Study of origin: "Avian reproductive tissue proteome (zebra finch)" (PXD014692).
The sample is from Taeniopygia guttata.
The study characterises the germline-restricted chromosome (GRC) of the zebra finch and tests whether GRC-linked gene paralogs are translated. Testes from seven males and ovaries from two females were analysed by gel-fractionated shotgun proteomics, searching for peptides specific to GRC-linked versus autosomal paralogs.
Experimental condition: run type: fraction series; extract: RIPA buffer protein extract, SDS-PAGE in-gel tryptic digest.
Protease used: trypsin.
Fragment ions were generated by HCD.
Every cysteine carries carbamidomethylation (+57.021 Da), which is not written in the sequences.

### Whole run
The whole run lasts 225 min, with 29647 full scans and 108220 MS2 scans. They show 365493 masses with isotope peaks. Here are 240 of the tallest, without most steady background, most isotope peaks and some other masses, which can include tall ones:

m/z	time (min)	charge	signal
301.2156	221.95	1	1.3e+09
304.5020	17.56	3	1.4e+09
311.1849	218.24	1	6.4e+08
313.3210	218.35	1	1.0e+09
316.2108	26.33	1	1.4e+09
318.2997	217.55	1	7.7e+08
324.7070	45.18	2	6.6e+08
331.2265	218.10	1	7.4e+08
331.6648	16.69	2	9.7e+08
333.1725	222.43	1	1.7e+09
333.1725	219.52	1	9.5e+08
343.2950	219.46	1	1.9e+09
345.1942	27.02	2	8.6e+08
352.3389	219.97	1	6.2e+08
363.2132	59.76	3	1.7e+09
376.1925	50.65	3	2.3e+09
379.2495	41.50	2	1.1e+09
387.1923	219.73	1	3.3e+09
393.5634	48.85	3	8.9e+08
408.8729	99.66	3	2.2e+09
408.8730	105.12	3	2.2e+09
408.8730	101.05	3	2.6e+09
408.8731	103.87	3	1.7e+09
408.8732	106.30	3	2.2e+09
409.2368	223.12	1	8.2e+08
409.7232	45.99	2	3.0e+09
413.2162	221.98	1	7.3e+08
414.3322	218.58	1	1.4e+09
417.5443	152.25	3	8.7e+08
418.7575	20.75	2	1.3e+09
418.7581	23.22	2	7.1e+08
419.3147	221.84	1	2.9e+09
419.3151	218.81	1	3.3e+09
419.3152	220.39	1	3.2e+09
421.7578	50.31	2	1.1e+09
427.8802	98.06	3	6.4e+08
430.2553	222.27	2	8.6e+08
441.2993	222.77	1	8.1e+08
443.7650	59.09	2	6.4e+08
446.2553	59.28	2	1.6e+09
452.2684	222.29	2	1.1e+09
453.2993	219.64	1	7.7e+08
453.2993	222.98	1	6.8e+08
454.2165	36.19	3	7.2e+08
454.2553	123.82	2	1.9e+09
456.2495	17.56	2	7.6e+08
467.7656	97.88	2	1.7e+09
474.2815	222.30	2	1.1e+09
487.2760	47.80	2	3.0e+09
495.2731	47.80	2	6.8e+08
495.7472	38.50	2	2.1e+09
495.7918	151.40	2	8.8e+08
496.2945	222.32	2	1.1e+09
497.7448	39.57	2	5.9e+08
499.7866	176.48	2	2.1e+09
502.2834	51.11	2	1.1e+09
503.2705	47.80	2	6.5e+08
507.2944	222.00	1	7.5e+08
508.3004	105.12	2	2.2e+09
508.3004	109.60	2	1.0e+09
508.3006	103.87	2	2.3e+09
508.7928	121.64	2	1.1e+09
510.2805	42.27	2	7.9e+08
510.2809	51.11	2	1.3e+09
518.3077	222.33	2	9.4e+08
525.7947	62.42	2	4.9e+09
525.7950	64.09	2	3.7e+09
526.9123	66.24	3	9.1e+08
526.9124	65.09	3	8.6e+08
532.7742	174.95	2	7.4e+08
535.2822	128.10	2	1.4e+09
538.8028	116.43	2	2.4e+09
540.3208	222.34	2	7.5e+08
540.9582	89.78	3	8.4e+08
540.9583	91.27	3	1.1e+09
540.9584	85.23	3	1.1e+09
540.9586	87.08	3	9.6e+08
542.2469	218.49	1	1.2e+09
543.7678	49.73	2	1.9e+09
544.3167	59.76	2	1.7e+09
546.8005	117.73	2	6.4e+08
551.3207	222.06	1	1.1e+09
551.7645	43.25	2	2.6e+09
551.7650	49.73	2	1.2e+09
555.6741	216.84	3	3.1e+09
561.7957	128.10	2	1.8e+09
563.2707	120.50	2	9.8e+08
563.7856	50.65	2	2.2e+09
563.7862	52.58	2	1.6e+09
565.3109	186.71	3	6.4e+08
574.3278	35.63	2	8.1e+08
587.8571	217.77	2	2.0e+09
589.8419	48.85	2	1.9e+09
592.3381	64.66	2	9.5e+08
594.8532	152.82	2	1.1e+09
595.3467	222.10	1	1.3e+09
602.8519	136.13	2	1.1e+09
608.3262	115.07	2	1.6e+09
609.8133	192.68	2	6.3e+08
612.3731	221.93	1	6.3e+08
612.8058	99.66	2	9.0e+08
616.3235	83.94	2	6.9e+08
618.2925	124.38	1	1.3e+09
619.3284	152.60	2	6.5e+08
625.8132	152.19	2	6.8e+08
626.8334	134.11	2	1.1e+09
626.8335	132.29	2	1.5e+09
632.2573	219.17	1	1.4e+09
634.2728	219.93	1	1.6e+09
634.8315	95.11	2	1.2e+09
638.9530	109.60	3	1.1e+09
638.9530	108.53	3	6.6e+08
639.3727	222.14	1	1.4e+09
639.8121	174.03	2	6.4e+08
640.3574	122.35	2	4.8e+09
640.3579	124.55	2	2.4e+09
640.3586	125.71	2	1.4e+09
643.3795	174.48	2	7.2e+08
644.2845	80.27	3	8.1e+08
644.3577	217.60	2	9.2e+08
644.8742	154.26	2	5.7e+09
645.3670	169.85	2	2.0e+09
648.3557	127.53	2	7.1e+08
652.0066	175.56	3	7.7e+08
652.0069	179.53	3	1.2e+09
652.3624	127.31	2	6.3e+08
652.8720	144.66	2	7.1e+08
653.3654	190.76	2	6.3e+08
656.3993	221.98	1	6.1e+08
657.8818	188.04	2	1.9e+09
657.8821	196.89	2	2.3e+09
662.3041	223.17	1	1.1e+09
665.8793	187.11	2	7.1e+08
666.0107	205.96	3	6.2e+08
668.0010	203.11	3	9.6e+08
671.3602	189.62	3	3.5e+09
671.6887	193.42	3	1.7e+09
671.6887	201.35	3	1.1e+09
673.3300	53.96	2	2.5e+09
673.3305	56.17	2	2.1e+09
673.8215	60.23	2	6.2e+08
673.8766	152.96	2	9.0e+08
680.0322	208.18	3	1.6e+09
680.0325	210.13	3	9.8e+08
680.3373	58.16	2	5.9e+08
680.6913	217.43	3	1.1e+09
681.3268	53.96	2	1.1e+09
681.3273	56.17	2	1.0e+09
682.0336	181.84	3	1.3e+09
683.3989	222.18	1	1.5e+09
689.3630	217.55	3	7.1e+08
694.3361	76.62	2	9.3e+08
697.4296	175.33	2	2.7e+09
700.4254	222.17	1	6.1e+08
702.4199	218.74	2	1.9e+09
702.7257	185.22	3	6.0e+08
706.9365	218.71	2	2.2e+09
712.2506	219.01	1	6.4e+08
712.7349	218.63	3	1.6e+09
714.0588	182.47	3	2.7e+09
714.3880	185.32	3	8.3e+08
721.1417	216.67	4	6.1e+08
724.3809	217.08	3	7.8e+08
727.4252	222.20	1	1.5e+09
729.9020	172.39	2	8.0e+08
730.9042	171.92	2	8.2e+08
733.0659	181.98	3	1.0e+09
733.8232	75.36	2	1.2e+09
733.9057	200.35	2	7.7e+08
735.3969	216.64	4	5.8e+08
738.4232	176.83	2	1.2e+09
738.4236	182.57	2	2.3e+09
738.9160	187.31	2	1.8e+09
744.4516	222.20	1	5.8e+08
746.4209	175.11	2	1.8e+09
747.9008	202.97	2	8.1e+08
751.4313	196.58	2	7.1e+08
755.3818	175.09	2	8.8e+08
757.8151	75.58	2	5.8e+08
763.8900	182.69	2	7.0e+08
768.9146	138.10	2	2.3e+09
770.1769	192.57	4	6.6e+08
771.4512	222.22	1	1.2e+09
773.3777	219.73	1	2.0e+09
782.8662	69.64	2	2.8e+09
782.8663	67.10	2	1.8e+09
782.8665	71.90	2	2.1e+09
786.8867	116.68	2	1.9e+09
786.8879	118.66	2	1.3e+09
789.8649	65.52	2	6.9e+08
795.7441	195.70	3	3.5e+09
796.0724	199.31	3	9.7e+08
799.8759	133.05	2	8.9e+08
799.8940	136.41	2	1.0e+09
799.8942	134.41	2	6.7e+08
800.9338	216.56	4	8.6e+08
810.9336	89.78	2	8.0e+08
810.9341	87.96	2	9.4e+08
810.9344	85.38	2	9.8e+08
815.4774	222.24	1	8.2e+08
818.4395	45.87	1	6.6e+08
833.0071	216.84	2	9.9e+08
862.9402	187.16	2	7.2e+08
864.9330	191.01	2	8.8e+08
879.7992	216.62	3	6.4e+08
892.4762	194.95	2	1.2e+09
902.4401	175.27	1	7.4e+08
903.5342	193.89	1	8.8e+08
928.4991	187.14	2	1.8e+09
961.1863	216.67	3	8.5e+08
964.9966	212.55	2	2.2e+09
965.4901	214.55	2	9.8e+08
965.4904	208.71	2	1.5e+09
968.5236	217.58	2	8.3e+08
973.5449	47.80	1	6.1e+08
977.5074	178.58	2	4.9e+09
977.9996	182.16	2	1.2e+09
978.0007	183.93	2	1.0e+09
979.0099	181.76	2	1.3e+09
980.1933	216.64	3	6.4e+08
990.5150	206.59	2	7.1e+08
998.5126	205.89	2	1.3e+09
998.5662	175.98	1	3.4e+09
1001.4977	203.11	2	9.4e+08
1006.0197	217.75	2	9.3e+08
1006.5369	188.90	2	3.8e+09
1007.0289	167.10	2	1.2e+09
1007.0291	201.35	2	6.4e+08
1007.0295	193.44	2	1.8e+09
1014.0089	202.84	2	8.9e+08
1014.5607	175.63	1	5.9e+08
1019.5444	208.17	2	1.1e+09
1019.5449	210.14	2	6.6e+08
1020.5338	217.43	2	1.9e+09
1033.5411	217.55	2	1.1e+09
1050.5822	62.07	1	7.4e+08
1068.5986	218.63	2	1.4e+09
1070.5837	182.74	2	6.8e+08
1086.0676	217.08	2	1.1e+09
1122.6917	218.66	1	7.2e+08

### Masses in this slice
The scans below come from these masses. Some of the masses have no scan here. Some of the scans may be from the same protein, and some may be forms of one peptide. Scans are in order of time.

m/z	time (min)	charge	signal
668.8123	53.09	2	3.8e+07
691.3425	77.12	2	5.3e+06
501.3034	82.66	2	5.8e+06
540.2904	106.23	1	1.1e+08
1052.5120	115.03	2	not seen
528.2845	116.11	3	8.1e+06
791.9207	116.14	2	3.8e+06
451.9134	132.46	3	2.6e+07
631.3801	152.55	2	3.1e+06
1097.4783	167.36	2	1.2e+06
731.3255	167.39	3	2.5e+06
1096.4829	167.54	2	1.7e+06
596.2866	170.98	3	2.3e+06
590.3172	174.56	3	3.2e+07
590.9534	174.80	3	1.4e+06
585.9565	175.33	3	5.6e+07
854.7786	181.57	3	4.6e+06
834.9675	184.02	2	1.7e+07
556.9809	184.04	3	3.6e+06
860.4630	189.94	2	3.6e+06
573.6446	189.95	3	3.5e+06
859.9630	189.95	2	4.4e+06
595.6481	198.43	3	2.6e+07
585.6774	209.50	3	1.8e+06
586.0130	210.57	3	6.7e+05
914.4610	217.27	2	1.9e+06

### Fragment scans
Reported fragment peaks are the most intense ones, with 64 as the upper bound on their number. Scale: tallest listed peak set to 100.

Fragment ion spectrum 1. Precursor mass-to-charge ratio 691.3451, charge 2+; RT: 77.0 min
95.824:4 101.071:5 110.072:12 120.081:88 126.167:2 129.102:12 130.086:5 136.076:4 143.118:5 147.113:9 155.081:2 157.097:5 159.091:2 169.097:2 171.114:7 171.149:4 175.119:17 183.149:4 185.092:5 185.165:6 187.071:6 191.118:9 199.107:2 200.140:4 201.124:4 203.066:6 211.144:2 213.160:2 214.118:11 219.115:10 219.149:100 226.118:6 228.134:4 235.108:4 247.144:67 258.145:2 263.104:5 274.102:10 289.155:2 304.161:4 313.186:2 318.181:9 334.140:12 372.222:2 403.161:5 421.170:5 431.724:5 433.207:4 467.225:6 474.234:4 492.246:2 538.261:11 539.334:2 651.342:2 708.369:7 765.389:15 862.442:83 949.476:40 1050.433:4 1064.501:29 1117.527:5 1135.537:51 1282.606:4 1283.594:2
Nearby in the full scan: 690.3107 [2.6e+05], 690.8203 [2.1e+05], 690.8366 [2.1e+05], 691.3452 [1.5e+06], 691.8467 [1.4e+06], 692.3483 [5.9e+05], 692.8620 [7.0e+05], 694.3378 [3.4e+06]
Interpreted peaks: {"y1": 175.119, "y2": 304.161, "y3": 467.225, "y4": 538.261, "y5": 651.342, "y6": 708.369, "y7": 765.389, "y8": 862.442, "y8^2+": 431.724, "y9": 949.476, "y10": 1064.501, "y11": 1135.537, "y12": 1282.606, "b2": 247.144, "b3": 318.181, "b4": 433.207, "y11-H2O": 1117.527, "a2": 219.149, "GI-CO internal": 143.118, "PG internal": 155.081, "SP-CO internal": 157.097, "GI internal": 171.114, "SP internal": 185.092, "AD internal": 187.071, "FA-CO internal": 191.118, "DS internal": 203.066, "FA internal": 219.115, "GGI internal": 228.134, "AY internal": 235.108, "ADS internal": 274.102, "FAD internal": 334.140, "FADS internal": 421.170, "immonium F": 120.081, "immonium Y": 136.076}
Candidate peptides:
- VFADSPGGIAYER (confidence 99%)
Source protein: NADH dehydrogenase [ubiquinone] 1 beta subcomplex subunit 9 (B5FZL1)

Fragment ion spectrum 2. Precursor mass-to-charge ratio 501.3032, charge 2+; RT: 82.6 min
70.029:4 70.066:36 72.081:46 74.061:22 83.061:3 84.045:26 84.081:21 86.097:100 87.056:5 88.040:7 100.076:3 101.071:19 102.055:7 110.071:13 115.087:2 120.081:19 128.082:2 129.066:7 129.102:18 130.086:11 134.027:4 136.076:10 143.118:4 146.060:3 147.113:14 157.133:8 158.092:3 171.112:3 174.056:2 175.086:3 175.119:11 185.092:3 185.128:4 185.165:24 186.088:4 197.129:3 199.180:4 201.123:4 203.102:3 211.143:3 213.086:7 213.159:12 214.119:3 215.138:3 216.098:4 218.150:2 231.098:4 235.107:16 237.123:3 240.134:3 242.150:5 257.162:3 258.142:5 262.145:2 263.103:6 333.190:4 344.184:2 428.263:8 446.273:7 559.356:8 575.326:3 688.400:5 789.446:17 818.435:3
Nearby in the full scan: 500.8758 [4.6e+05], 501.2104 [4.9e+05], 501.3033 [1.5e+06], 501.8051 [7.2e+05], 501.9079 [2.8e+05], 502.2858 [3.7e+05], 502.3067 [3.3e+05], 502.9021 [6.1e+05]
Interpreted peaks: {"y1": 175.119, "y3": 333.190, "y4": 446.273, "y5": 559.356, "y6": 688.400, "y7": 789.446, "b2": 213.159, "y1-NH3": 158.092, "y4-H2O": 428.263, "a2": 185.165, "LTE internal": 344.184, "immonium V": 72.081, "immonium T": 74.061, "immonium E-H2O": 84.045, "immonium L/I": 86.097, "immonium E": 102.055}
Candidate peptides:
- VLTEILASR (confidence 99%)
Source protein: Annexin (ANXA5, A0A674H3S5)

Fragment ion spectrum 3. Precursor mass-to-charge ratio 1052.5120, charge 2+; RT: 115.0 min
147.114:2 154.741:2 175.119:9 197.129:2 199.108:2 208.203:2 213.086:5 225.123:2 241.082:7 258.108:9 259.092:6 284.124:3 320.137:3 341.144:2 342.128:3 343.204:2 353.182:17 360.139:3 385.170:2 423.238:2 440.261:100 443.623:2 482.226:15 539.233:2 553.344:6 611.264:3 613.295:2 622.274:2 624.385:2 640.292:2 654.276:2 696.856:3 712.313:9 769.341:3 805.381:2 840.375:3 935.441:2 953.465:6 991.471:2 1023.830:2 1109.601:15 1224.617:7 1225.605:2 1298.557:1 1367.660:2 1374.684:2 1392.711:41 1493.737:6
Interpreted peaks: {"y1": 175.119, "y3": 343.204, "y4": 440.261, "y5": 553.344, "y6": 624.385, "y11": 1109.601, "y12": 1224.617, "y14": 1392.711, "y14^2+": 696.856, "y15": 1493.737, "b2": 225.123, "b3": 353.182, "b4": 482.226, "b5": 611.264, "b6": 712.313, "y4-NH3": 423.238, "y14-H2O": 1374.684, "a2": 197.129, "TP internal": 199.108, "EE-H2O internal": 241.082, "QE internal": 258.108, "EE internal": 259.092, "PAD internal": 284.124, "PADG internal": 341.144, "EET-H2O internal": 342.128, "EET internal": 360.139, "TPAD internal": 385.170}
Candidate peptides:
- (pyro)-QLQEETPADGPTTEALPPAR (confidence 99%)
Source protein: NADH dehydrogenase [ubiquinone] 1 beta subcomplex subunit 9 (B5FZL1)

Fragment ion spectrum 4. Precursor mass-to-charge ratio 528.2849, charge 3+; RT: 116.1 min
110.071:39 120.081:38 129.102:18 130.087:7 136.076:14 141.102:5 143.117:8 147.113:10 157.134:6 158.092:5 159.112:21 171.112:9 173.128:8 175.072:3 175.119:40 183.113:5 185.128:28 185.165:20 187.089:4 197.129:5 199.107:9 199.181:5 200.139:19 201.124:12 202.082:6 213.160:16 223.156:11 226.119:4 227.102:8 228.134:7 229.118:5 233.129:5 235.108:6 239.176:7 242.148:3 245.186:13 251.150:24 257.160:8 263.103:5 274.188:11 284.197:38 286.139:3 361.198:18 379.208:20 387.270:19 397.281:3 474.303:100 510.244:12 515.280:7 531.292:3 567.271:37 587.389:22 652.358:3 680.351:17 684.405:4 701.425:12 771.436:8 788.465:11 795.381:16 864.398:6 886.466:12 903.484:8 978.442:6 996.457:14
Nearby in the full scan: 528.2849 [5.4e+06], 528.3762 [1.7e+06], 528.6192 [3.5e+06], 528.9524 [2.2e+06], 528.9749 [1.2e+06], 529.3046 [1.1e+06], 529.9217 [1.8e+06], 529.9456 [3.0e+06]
Interpreted peaks: {"y1": 175.119, "y2": 274.188, "y3": 387.270, "y4": 474.303, "y5": 587.389, "y6": 701.425, "y7": 788.465, "y8": 903.484, "b2": 251.150, "b3": 379.208, "b4": 510.244, "b5": 567.271, "b6": 680.351, "b7": 795.381, "b9": 996.457, "y1-NH3": 158.092, "y2-NH3": 257.160, "y6-NH3": 684.405, "y7-NH3": 771.436, "y8-NH3": 886.466, "b3-H2O": 361.198, "b8-H2O": 864.398, "b9-H2O": 978.442, "a2": 223.156, "a6": 652.358, "GL-CO internal": 143.117, "GL internal": 171.112, "IS-CO internal": 173.128, "IS-H2O internal": 183.113, "LV-CO internal": 185.165, "NI-CO internal": 200.139, "IS internal": 201.124, "SN internal": 202.082, "LV internal": 213.160, "NI internal": 228.134, "LD internal": 229.118, "LQ internal": 242.148, "GLD internal": 286.139, "immonium H": 110.071}
Candidate peptides:
- HLQMGLDSNISLVR (confidence 99%)
Source protein: BOS complex subunit TMEM147 (A0A674H684)

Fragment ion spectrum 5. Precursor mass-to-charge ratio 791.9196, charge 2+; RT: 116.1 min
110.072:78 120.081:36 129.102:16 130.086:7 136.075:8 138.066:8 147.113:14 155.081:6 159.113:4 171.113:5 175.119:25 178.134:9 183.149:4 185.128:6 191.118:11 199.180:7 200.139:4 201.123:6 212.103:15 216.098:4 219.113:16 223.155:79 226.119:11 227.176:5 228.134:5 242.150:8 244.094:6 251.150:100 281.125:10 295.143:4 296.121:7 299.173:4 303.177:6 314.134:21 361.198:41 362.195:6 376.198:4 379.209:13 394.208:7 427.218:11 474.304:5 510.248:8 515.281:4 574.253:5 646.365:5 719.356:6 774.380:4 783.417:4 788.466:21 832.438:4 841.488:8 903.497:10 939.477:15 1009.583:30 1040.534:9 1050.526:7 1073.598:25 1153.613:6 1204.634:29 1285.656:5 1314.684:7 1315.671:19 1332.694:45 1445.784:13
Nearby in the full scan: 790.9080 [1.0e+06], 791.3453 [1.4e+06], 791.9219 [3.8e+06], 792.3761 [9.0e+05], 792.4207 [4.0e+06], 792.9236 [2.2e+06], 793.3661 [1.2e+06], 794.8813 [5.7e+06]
The same neutral mass as scan 4, in a different charge state and at about the same time. Recurring here: that scan's b2, b3, b4, y1, y4, y7 and y8.
Interpreted peaks: {"y1": 175.119, "y4": 474.304, "y7": 788.466, "y8": 903.497, "y10": 1073.598, "y11": 1204.634, "y12": 1332.694, "y13": 1445.784, "b2": 251.150, "b3": 379.209, "b4": 510.248, "y12-H2O": 1314.684, "y12-NH3": 1315.671, "b3-H2O": 361.198, "a2": 223.155, "p-NH3^2+": 783.417, "GL internal": 171.113, "NI-CO internal": 200.139, "IS internal": 201.123, "NI internal": 228.134, "LQ internal": 242.150, "immonium H": 110.072}
Candidate peptides:
- HLQMGLDSNISLVR (confidence 99%)
Source protein: BOS complex subunit TMEM147 (A0A674H684)

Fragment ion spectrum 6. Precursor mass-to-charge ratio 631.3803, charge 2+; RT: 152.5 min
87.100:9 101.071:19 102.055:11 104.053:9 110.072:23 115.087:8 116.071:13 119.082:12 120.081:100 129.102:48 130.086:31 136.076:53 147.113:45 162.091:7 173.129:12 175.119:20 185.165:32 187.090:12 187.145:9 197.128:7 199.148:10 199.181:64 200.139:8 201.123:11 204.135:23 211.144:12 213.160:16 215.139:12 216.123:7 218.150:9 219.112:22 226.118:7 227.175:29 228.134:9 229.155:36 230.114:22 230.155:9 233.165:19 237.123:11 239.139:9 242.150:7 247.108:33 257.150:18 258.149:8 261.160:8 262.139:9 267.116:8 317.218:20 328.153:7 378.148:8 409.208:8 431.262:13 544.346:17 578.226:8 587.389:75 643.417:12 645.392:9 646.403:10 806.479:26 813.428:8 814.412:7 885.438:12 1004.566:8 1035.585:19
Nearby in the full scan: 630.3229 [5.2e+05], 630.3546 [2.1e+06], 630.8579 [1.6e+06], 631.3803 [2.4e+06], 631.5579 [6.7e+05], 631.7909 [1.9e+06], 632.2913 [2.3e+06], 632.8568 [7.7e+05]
Interpreted peaks: {"y1": 147.113, "y2": 204.135, "y3": 317.218, "y4": 431.262, "y5": 544.346, "y6": 643.417, "y7": 806.479, "y9": 1035.585, "b2": 227.175, "y1-H2O": 129.102, "y1-NH3": 130.086, "a2": 199.181, "immonium Q": 101.071, "immonium Y": 136.076}
Candidate peptides:
- LLTQYVLNLGK (confidence 99%)
Source protein: AP-3 complex subunit beta (AP3B1, A0A674H5Z6)

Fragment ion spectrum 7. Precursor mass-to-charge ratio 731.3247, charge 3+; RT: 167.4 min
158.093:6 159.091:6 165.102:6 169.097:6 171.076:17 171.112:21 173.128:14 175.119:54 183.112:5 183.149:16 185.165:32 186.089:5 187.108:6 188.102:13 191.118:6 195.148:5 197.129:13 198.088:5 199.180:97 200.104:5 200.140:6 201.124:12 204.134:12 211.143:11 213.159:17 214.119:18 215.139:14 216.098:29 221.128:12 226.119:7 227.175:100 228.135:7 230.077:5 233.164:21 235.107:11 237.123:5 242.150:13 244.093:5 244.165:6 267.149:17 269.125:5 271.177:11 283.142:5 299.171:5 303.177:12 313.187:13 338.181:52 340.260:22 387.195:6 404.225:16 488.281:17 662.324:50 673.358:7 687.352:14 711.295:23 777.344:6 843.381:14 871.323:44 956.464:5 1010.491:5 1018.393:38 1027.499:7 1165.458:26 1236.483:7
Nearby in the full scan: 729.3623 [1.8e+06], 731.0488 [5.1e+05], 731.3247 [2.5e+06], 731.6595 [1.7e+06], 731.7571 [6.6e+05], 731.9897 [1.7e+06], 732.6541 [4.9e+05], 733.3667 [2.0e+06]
Interpreted peaks: {"y1": 175.119, "y2": 338.181, "y5": 711.295, "y6": 871.323, "y7": 1018.393, "y8": 1165.458, "y9": 1236.483, "b3": 200.104, "b4": 299.171, "b9": 843.381, "b10": 956.464, "b11": 1027.499, "y1-NH3": 158.093, "b11-NH3": 1010.491, "a4": 271.177, "AGV internal": 228.135}
Candidate peptides:
- AAGVANETELAFFCEEDYR (confidence 99%)
Source protein: Chromosome 2 open reading frame 76 (C7H2orf76, A0A674HHQ8)

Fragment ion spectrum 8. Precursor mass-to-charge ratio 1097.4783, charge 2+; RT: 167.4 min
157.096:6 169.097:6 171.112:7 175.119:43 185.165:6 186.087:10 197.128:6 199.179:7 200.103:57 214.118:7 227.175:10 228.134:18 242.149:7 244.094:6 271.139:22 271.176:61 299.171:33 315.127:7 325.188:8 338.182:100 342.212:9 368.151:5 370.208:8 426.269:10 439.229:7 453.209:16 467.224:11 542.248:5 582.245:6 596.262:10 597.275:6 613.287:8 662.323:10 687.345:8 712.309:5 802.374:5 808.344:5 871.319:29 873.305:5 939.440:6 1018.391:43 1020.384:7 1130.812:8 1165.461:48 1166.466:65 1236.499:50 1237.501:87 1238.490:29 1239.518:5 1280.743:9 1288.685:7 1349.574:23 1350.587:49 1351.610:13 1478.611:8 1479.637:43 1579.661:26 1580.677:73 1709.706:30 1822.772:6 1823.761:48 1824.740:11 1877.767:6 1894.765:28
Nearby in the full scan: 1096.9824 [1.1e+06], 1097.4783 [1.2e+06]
Interpreted peaks: {"y1": 175.119, "y2": 338.182, "y3": 453.209, "y6": 871.319, "y7": 1018.391, "y8": 1165.461, "y9": 1236.499, "y10": 1349.574, "y12": 1579.661, "y15": 1894.765, "b3": 200.103, "b4": 299.171, "b5": 370.208, "y15-NH3": 1877.767, "b6-H2O": 467.224, "b7-H2O": 596.262, "b10-H2O": 939.440, "a4": 271.176, "a5": 342.212, "GV internal": 157.096, "VA internal": 171.112, "AGV internal": 228.134, "y8 M+1": 1166.466, "y9 M+1": 1237.501, "y10 M+1": 1350.587, "y12 M+1": 1580.677}
Candidate peptides:
- AAGVAN(deam)ETELAFFCEEDYR isolated at M+1 (confidence 90%)
Source protein: Chromosome 2 open reading frame 76 (C7H2orf76, A0A674HHQ8)

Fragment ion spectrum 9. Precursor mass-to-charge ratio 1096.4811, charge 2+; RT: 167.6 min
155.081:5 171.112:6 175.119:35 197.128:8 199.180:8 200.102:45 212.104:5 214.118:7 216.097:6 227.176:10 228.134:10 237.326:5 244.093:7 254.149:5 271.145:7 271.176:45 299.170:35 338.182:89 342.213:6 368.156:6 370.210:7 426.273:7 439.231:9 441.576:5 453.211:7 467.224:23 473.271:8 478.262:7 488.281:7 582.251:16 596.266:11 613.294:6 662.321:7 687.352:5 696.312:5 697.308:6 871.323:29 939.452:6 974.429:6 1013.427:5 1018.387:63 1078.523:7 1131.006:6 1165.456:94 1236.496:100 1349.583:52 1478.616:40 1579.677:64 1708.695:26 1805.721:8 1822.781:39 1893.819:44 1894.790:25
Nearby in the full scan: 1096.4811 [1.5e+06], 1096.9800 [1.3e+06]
The same neutral mass as scan 7, in a different charge state and at about the same time. Recurring here: that scan's b3, b4, y1, y2, y6, y7, y8 and y9.
Interpreted peaks: {"y1": 175.119, "y2": 338.182, "y3": 453.211, "y4": 582.251, "y6": 871.323, "y7": 1018.387, "y8": 1165.456, "y9": 1236.496, "y10": 1349.583, "y11": 1478.616, "y12": 1579.677, "y13": 1708.695, "y14": 1822.781, "y15": 1893.819, "b3": 200.102, "b4": 299.170, "b5": 370.210, "b7": 613.294, "y14-NH3": 1805.721, "b6-NH3": 467.224, "b7-NH3": 596.266, "b8-NH3": 697.308, "b10-NH3": 939.452, "a4": 271.176, "a5": 342.213, "VA internal": 171.112, "NE-CO internal": 216.097, "AGV internal": 228.134, "NE internal": 244.093}
Candidate peptides:
- AAGVANETELAFFCEEDYR (confidence 99%)
Source protein: Chromosome 2 open reading frame 76 (C7H2orf76, A0A674HHQ8)

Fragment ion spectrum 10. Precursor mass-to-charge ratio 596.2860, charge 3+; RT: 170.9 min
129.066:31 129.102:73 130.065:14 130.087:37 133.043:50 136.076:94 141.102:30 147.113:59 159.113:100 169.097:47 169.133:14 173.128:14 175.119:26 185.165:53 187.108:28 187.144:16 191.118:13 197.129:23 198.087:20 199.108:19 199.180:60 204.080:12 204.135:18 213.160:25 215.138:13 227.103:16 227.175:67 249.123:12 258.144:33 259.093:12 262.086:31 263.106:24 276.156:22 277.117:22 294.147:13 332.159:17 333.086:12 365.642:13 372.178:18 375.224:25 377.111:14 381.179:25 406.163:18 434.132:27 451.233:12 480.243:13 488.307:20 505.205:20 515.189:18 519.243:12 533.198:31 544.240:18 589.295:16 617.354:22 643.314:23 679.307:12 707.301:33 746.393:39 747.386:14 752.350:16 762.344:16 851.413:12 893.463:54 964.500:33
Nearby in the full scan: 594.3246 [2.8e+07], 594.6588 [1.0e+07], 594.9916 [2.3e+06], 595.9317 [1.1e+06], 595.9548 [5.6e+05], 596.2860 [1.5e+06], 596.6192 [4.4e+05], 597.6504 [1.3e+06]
Interpreted peaks: {"y1": 147.113, "y2": 294.147, "y3": 381.179, "y4": 544.240, "y5": 707.301, "b2": 187.108, "y1-H2O": 129.102, "y1-NH3": 130.087, "y2-NH3": 277.117, "y4-CH4SO": 480.243, "b2-H2O": 169.097, "a2": 159.113, "PAY internal": 332.159, "PAYFAE internal": 679.307, "immonium Y": 136.076}
Candidate peptides:
- SVPAYFAETLYYSM(ox)K isolated at M+1 (confidence 90%)
Source protein: Annexin (ANXA5, A0A674H3S5)

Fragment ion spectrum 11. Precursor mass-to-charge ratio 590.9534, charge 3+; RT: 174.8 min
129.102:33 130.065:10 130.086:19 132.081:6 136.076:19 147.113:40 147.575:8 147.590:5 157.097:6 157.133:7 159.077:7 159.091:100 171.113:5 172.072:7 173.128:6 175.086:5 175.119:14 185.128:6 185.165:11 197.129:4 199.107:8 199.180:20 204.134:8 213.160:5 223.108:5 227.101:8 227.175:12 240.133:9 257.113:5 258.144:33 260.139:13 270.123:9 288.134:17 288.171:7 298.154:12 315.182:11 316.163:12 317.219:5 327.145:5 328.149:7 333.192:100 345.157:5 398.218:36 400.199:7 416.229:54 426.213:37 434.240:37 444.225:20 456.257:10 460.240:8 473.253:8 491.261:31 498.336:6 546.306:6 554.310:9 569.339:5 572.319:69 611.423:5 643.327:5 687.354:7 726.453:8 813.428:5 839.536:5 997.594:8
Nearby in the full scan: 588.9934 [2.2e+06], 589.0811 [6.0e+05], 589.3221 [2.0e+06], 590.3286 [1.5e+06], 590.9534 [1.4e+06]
Interpreted peaks: {"y1": 147.113, "y4": 460.240, "y1-H2O": 129.102, "y1-NH3": 130.086, "y2-H2O": 258.144, "immonium W": 159.091}
Candidate peptides:
- IPEWALDFW(ox)HPSEK (confidence 15%)
- IPEW(ox)ALDFWHPSEK (confidence 15%)
- QTLACVYLDTDGTWK (confidence 10%)
- anything else (confidence 60%)
Source protein: NADH dehydrogenase [ubiquinone] 1 beta subcomplex subunit 9 (B5FZL1), if the peptide is right

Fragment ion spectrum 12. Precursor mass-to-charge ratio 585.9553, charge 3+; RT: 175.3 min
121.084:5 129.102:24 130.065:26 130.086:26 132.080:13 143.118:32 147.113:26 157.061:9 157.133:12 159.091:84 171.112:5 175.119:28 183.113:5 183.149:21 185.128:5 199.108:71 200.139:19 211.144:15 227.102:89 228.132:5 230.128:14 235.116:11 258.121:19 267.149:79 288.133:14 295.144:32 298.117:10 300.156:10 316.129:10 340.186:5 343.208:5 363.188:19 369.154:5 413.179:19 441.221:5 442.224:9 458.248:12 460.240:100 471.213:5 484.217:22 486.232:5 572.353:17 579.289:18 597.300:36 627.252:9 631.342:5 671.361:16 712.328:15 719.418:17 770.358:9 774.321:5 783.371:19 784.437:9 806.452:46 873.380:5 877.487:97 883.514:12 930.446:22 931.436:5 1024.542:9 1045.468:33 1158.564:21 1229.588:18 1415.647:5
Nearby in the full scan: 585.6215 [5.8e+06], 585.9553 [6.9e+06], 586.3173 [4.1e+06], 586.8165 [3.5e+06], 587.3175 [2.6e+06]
Interpreted peaks: {"y1": 147.113, "y3": 363.188, "y4": 460.240, "y6": 783.371, "y7": 930.446, "y8": 1045.468, "y10": 1229.588, "y11": 1415.647, "b2": 211.144, "b3": 340.186, "b5": 597.300, "b9": 1158.564, "y1-H2O": 129.102, "y1-NH3": 130.086, "y4-H2O": 442.224, "b5-H2O": 579.289, "a2": 183.149, "ALD internal": 300.156, "PEW internal": 413.179, "FWH internal": 471.213, "PEWA internal": 484.217, "WALD internal": 486.232, "PEWALD internal": 712.328, "immonium W": 159.091}
Candidate peptides:
- IPEWALDFWHPSEK isolated at M+1 (confidence 99%)
Source protein: NADH dehydrogenase [ubiquinone] 1 beta subcomplex subunit 9 (B5FZL1)

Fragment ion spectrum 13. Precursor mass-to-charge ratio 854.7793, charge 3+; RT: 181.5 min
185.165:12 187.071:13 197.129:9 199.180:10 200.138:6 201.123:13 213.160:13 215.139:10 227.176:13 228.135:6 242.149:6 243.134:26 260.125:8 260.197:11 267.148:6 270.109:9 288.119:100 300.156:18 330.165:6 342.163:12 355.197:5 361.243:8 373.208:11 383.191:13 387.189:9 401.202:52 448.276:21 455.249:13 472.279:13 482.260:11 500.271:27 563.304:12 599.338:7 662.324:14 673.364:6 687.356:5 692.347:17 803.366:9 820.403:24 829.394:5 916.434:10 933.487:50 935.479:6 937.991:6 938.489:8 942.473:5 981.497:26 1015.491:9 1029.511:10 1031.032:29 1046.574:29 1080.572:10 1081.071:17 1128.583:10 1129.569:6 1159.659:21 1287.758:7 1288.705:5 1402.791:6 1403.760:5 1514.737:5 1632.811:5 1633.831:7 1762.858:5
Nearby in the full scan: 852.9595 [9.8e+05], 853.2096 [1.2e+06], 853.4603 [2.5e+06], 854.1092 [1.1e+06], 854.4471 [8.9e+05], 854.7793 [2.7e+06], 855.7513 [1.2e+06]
Interpreted peaks: {"y2": 260.197, "y3": 361.243, "y4": 448.276, "y5": 563.304, "y6": 692.347, "y7": 820.403, "y8": 933.487, "y9": 1046.574, "y10": 1159.659, "y11": 1287.758, "y12": 1402.791, "y14": 1632.811, "y16^2+": 937.991, "y17^2+": 981.497, "y18^2+": 1031.032, "y19^2+": 1080.572, "b3": 288.119, "b4": 401.202, "b5": 500.271, "b6": 599.338, "b14": 1514.737, "y7-NH3": 803.366, "y20-NH3^2+": 1128.583, "b3-H2O": 270.109, "b4-H2O": 383.191, "b5-H2O": 482.260, "a3": 260.125, "a4": 373.208, "a5": 472.279, "LV-CO internal": 185.165, "GE internal": 187.071, "TL-H2O internal": 197.129, "LI-CO internal": 199.180, "SL internal": 201.123, "LV internal": 213.160, "TL internal": 215.139, "LI internal": 227.176, "LQ internal": 242.149, "EL internal": 243.134, "GEL internal": 300.156, "SLE internal": 330.165, "y16^2+ M+1": 938.489, "y19^2+ M+1": 1081.071}
Candidate peptides:
- TGELVVSLEDDDKLILQEDSTLK isolated at M+2 (confidence 99%)
Source protein: Chromosome 2 open reading frame 76 (C7H2orf76, A0A674HHQ8)

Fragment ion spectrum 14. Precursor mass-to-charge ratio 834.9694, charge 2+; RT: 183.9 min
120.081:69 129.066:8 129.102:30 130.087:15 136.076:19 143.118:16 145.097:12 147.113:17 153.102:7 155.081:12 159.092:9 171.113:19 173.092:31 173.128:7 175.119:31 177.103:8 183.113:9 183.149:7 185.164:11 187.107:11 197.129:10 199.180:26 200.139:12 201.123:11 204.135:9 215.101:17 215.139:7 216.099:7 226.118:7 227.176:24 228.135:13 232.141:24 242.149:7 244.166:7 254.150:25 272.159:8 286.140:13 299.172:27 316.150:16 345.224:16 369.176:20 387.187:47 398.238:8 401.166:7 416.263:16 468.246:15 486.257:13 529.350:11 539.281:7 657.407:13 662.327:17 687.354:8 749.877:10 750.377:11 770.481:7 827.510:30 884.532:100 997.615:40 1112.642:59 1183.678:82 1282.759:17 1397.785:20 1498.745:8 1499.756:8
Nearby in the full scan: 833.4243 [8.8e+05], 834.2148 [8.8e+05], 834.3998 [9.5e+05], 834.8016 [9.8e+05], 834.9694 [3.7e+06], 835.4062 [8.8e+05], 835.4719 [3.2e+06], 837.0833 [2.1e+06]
Interpreted peaks: {"y1": 175.119, "y2": 232.141, "y3": 345.224, "y4": 416.263, "y5": 529.350, "y6": 657.407, "y7": 770.481, "y8": 827.510, "y9": 884.532, "y10": 997.615, "y11": 1112.642, "y12": 1183.678, "y13": 1282.759, "y14": 1397.785, "b2": 173.092, "b3": 272.159, "b4": 387.187, "b5": 486.257, "b2-H2O": 155.081, "b3-H2O": 254.150, "b4-H2O": 369.176, "b5-H2O": 468.246, "b6-H2O": 539.281, "a2": 145.097, "a3": 244.166, "VA-CO internal": 143.118, "VA internal": 171.113, "TV-CO internal": 173.128, "TV-H2O internal": 183.113, "VD-CO internal": 187.107, "TV internal": 201.123, "VD internal": 215.101, "LGG internal": 228.135, "LQ internal": 242.149, "DVA internal": 286.140, "GLQ internal": 299.172, "TVD internal": 316.150, "DVAD internal": 401.166}
Candidate peptides:
- ATVDVADLGGLQLALGR (confidence 99%)
Source protein: BOS complex subunit TMEM147 (A0A674H684)

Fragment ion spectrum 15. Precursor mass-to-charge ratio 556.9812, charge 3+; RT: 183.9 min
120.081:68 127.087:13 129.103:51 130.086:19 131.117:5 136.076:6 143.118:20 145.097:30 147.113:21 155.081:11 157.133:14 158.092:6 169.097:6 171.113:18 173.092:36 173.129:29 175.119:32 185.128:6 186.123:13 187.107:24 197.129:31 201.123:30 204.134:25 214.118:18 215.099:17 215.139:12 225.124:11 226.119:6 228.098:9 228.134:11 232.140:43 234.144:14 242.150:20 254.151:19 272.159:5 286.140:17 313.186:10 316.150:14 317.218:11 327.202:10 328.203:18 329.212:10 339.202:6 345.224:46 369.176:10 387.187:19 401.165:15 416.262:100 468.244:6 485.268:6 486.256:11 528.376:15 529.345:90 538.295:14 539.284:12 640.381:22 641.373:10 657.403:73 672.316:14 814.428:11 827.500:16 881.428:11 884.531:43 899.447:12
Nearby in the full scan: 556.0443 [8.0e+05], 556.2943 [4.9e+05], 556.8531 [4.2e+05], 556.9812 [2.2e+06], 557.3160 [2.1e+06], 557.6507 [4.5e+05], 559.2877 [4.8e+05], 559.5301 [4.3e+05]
Same neutral mass as scan 14, at another charge and at about the same time. The peaks in common include that scan's b5, y1, y2, y3, y4, y5, y6 and y9.
Interpreted peaks: {"y1": 175.119, "y2": 232.140, "y3": 345.224, "y4": 416.262, "y5": 529.345, "y6": 657.403, "y9": 884.531, "b2": 173.092, "b3": 272.159, "b4": 387.187, "b5": 486.256, "b7": 672.316, "b10": 899.447, "y1-NH3": 158.092, "y6-NH3": 640.381, "b2-H2O": 155.081, "b3-H2O": 254.151, "b4-H2O": 369.176, "b5-H2O": 468.244, "b6-H2O": 539.284, "b10-H2O": 881.428, "a2": 145.097, "VA-CO internal": 143.118, "LA-CO internal": 157.133, "VA internal": 171.113, "TV-CO internal": 173.129, "LA internal": 185.128, "TV internal": 201.123, "LGG internal": 228.134, "LQ internal": 242.150, "DVA internal": 286.140, "QLA internal": 313.186, "TVD internal": 316.150, "DVAD internal": 401.165}
Candidate peptides:
- ATVDVADLGGLQLALGR (confidence 99%)
Source protein: BOS complex subunit TMEM147 (A0A674H684)

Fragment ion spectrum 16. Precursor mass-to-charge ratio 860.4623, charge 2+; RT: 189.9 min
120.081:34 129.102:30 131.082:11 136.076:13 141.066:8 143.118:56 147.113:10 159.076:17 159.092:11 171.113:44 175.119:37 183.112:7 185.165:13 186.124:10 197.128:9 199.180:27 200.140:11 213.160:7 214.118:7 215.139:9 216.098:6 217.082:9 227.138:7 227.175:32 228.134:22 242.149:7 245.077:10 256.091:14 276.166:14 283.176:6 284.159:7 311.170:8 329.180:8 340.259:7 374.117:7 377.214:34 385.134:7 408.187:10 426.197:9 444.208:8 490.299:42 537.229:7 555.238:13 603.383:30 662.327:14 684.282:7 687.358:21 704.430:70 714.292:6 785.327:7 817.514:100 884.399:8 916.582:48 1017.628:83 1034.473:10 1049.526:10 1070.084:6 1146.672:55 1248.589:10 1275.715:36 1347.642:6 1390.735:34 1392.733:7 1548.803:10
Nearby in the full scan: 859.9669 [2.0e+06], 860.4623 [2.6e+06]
Interpreted peaks: {"y1": 175.119, "y2": 276.166, "y3": 377.214, "y4": 490.299, "y5": 603.383, "y6": 704.430, "y7": 817.514, "y8": 916.582, "y9": 1017.628, "y10": 1146.672, "y11": 1275.715, "y12": 1390.735, "y14": 1548.803, "b2": 171.113, "b3": 228.134, "b4": 329.180, "b5": 444.208, "y12-NH3^2+": 687.358, "b4-H2O": 311.170, "b5-H2O": 426.197, "b6-H2O": 555.238, "b7-H2O": 684.282, "b8-H2O": 785.327, "b9-H2O": 884.399, "a2": 143.118, "a3": 200.140, "GT-CO internal": 131.082, "GT-H2O internal": 141.066, "GT internal": 159.076, "VL-CO internal": 185.165, "LT-H2O internal": 197.128, "IL-CO internal": 199.180, "VL internal": 213.160, "LT internal": 215.139, "TD internal": 217.082, "IL internal": 227.175, "DE internal": 245.077, "DEE internal": 374.117}
Candidate peptides:
- GLGTDEETVLTILTTR isolated at M+1 (confidence 99%)
Source protein: Annexin (ANXA5, A0A674H3S5)

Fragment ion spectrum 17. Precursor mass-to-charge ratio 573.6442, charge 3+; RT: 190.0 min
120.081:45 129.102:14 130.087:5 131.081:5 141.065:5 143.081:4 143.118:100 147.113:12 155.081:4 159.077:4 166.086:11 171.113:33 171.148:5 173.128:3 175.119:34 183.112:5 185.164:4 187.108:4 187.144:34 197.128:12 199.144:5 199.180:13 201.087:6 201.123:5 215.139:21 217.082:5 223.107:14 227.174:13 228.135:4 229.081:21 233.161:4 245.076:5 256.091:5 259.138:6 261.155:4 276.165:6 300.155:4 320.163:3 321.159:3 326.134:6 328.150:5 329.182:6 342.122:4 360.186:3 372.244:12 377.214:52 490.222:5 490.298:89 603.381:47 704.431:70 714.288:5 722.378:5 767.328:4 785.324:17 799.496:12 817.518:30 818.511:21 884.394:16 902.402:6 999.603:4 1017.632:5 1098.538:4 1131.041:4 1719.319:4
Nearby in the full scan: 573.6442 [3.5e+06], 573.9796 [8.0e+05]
Interpreted peaks: {"y1": 175.119, "y2": 276.165, "y3": 377.214, "y4": 490.298, "y5": 603.381, "y6": 704.431, "y7": 817.518, "y9": 1017.632, "b2": 171.113, "b3": 228.135, "b4": 329.182, "b9": 902.402, "y2-NH3": 259.138, "y3-NH3": 360.186, "y7-H2O": 799.496, "b8-H2O": 785.324, "b9-H2O": 884.394, "b11-H2O": 1098.538, "a2": 143.118, "GT-CO internal": 131.081, "GT-H2O internal": 141.065, "GT internal": 159.077, "TV-CO internal": 173.128, "TV-H2O internal": 183.112, "LT-CO internal": 187.144, "LT-H2O internal": 197.128, "IL-CO internal": 199.180, "TV internal": 201.123, "LT internal": 215.139, "TD internal": 217.082, "IL internal": 227.174, "DE internal": 245.076}
Candidate peptides:
- GLGTDEETVLTILTTR (confidence 99%)
Source protein: Annexin (ANXA5, A0A674H3S5)

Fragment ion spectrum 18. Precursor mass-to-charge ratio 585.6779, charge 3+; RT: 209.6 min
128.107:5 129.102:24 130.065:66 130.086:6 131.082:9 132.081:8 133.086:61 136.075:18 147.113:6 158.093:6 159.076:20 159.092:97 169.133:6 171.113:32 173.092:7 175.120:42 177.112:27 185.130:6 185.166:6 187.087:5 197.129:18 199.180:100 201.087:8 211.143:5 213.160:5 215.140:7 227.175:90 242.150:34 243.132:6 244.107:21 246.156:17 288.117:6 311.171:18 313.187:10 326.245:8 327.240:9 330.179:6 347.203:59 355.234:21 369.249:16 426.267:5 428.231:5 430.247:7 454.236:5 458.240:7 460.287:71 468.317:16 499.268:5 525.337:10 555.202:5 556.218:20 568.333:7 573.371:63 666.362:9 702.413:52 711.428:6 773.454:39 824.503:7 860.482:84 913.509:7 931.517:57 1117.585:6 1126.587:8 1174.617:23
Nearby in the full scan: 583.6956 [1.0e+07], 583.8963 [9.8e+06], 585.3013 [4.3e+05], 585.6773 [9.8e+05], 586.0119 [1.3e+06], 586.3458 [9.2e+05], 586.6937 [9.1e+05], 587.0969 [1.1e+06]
Interpreted peaks: {"y1": 175.120, "y2": 246.156, "y3": 347.203, "y4": 460.287, "y5": 573.371, "y6": 702.413, "y7": 773.454, "y8": 860.482, "y9": 931.517, "y11": 1174.617, "b2": 227.175, "b3": 326.245, "b5": 468.317, "b8": 824.503, "y1-NH3": 158.093, "y3-NH3": 330.179, "y9-H2O": 913.509, "a2": 199.180, "AS-CO internal": 131.082, "AS internal": 159.076, "VA internal": 171.113, "TA internal": 173.092, "AL internal": 185.130, "LV-CO internal": 185.166, "LT-H2O internal": 197.129, "AE internal": 201.087, "LV internal": 213.160, "LT internal": 215.140, "VAA internal": 242.150, "EL internal": 243.132, "GW internal": 244.107, "SAE internal": 288.117, "AALG internal": 313.187, "LVAA internal": 355.234, "ALGW internal": 428.231, "immonium W": 159.092}
Candidate peptides:
- ILVAALGWASAELLTAR (confidence 99%)
Source protein: BOS complex subunit TMEM147 (A0A674H684)

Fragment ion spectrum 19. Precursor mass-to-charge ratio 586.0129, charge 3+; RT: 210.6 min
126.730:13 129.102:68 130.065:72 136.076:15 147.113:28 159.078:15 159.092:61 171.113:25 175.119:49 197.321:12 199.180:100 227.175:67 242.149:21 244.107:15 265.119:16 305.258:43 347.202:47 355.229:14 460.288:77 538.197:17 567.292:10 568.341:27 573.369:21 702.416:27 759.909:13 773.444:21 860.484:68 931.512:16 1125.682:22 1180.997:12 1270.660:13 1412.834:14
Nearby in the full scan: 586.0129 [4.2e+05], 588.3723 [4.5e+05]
Interpreted peaks: {"y1": 175.119, "y3": 347.202, "y4": 460.288, "y5": 573.369, "y6": 702.416, "y7": 773.444, "y8": 860.484, "y9": 931.512, "b2": 227.175, "y12-NH3": 1270.660, "a2": 199.180, "AS internal": 159.078, "VA internal": 171.113, "VAA internal": 242.149, "GW internal": 244.107, "immonium W": 159.092}
Candidate peptides:
- ILVAALGWASAELLTAR isolated at M+1 (confidence 99%)
Source protein: BOS complex subunit TMEM147 (A0A674H684)

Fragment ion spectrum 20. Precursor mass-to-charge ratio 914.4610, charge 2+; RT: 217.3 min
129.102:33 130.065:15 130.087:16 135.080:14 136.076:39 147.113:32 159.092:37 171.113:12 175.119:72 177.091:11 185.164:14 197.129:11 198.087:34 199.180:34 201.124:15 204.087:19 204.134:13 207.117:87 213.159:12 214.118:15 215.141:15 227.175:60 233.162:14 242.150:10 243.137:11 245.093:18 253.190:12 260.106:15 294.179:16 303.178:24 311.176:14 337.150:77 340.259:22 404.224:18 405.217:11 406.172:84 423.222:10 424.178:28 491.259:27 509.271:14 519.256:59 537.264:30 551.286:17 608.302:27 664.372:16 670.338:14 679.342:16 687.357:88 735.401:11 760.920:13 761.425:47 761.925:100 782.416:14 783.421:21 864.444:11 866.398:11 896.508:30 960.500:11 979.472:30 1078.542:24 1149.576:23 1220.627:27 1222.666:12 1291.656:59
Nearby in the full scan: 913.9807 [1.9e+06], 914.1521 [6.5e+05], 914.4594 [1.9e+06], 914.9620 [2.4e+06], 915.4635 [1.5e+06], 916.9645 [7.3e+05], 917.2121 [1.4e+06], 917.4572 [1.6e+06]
Interpreted peaks: {"y1": 147.113, "y2": 294.179, "y3": 423.222, "y4": 551.286, "y5": 664.372, "y6": 735.401, "y7": 864.444, "y8": 979.472, "y9": 1078.542, "y10": 1149.576, "y11": 1220.627, "y12": 1291.656, "b3": 337.150, "b4": 424.178, "b5": 537.264, "b6": 608.302, "b7": 679.342, "y1-H2O": 129.102, "y1-NH3": 130.087, "y3-H2O": 405.217, "b4-H2O": 406.172, "b5-H2O": 519.256, "a5": 509.271, "AAA internal": 214.118, "AAV internal": 242.150}
Candidate peptides:
- (pyro)-QPQSIAAAVDEALQEFK (confidence 99%)
Source protein: Peroxisomal 2,4-dienoyl-CoA reductase [(3E)-enoyl-CoA-producing] (DECR2, H0Z000)

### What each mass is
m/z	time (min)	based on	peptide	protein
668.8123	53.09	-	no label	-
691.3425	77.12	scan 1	VFADSPGGIAYER	NADH dehydrogenase [ubiquinone] 1 beta subcomplex subunit 9 (B5FZL1)
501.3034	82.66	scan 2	VLTEILASR	ANXA5
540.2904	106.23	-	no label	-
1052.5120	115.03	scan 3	(pyro)-QLQEETPADGPTTEALPPAR	NADH dehydrogenase [ubiquinone] 1 beta subcomplex subunit 9 (B5FZL1)
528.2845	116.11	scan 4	HLQMGLDSNISLVR	BOS complex subunit TMEM147 (A0A674H684)
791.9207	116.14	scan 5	HLQMGLDSNISLVR	BOS complex subunit TMEM147 (A0A674H684)
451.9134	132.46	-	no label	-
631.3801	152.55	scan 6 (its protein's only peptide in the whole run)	LLTQYVLNLGK	AP3B1 (rests on one peptide)
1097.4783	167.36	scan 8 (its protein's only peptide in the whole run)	AAGVAN(deam)ETELAFFCEEDYR isolated at M+1	C7H2orf76 (rests on one peptide)
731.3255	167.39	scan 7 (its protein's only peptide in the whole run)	AAGVANETELAFFCEEDYR	C7H2orf76 (rests on one peptide)
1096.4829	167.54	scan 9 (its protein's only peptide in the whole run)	AAGVANETELAFFCEEDYR	C7H2orf76 (rests on one peptide)
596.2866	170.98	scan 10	SVPAYFAETLYYSM(ox)K isolated at M+1	ANXA5
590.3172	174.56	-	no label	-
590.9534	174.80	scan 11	IPEWALDFW(ox)HPSEK (only a guess)	NADH dehydrogenase [ubiquinone] 1 beta subcomplex subunit 9 (B5FZL1), if the peptide is right
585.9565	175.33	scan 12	IPEWALDFWHPSEK isolated at M+1	NADH dehydrogenase [ubiquinone] 1 beta subcomplex subunit 9 (B5FZL1)
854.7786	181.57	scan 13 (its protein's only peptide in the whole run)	TGELVVSLEDDDKLILQEDSTLK isolated at M+2	C7H2orf76 (rests on one peptide)
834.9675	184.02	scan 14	ATVDVADLGGLQLALGR	BOS complex subunit TMEM147 (A0A674H684)
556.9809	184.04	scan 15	ATVDVADLGGLQLALGR	BOS complex subunit TMEM147 (A0A674H684)
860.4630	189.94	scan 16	GLGTDEETVLTILTTR isolated at M+1	ANXA5
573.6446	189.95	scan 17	GLGTDEETVLTILTTR	ANXA5
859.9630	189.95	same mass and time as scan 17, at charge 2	GLGTDEETVLTILTTR	ANXA5
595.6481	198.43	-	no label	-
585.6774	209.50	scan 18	ILVAALGWASAELLTAR	BOS complex subunit TMEM147 (A0A674H684)
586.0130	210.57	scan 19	ILVAALGWASAELLTAR isolated at M+1	BOS complex subunit TMEM147 (A0A674H684)
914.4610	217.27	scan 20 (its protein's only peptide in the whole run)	(pyro)-QPQSIAAAVDEALQEFK	DECR2 (rests on one peptide)

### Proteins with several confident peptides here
- Scans 1, 3 and 12: 3 peptides of NADH dehydrogenase [ubiquinone] 1 beta subcomplex subunit 9 (B5FZL1). These scans cover residues 89-101, 107-120 and 147-166 of its 187 residues. Scan 11 may belong here too.
- Scans 2, 10, 16 and 17: 3 peptides of Annexin (ANXA5, A0A674H3S5). These scans cover residues 30-45, 109-117 and 246-260 of its 321 residues.
- Scans 4, 5, 14, 15, 18 and 19: 3 peptides of BOS complex subunit TMEM147 (A0A674H684). These scans cover residues 76-92, 101-117 and 134-147 of its 188 residues.
- Scans 7, 8, 9 and 13: 2 peptides of Chromosome 2 open reading frame 76 (C7H2orf76, A0A674HHQ8). These scans cover residues 173-214 of its 224 residues.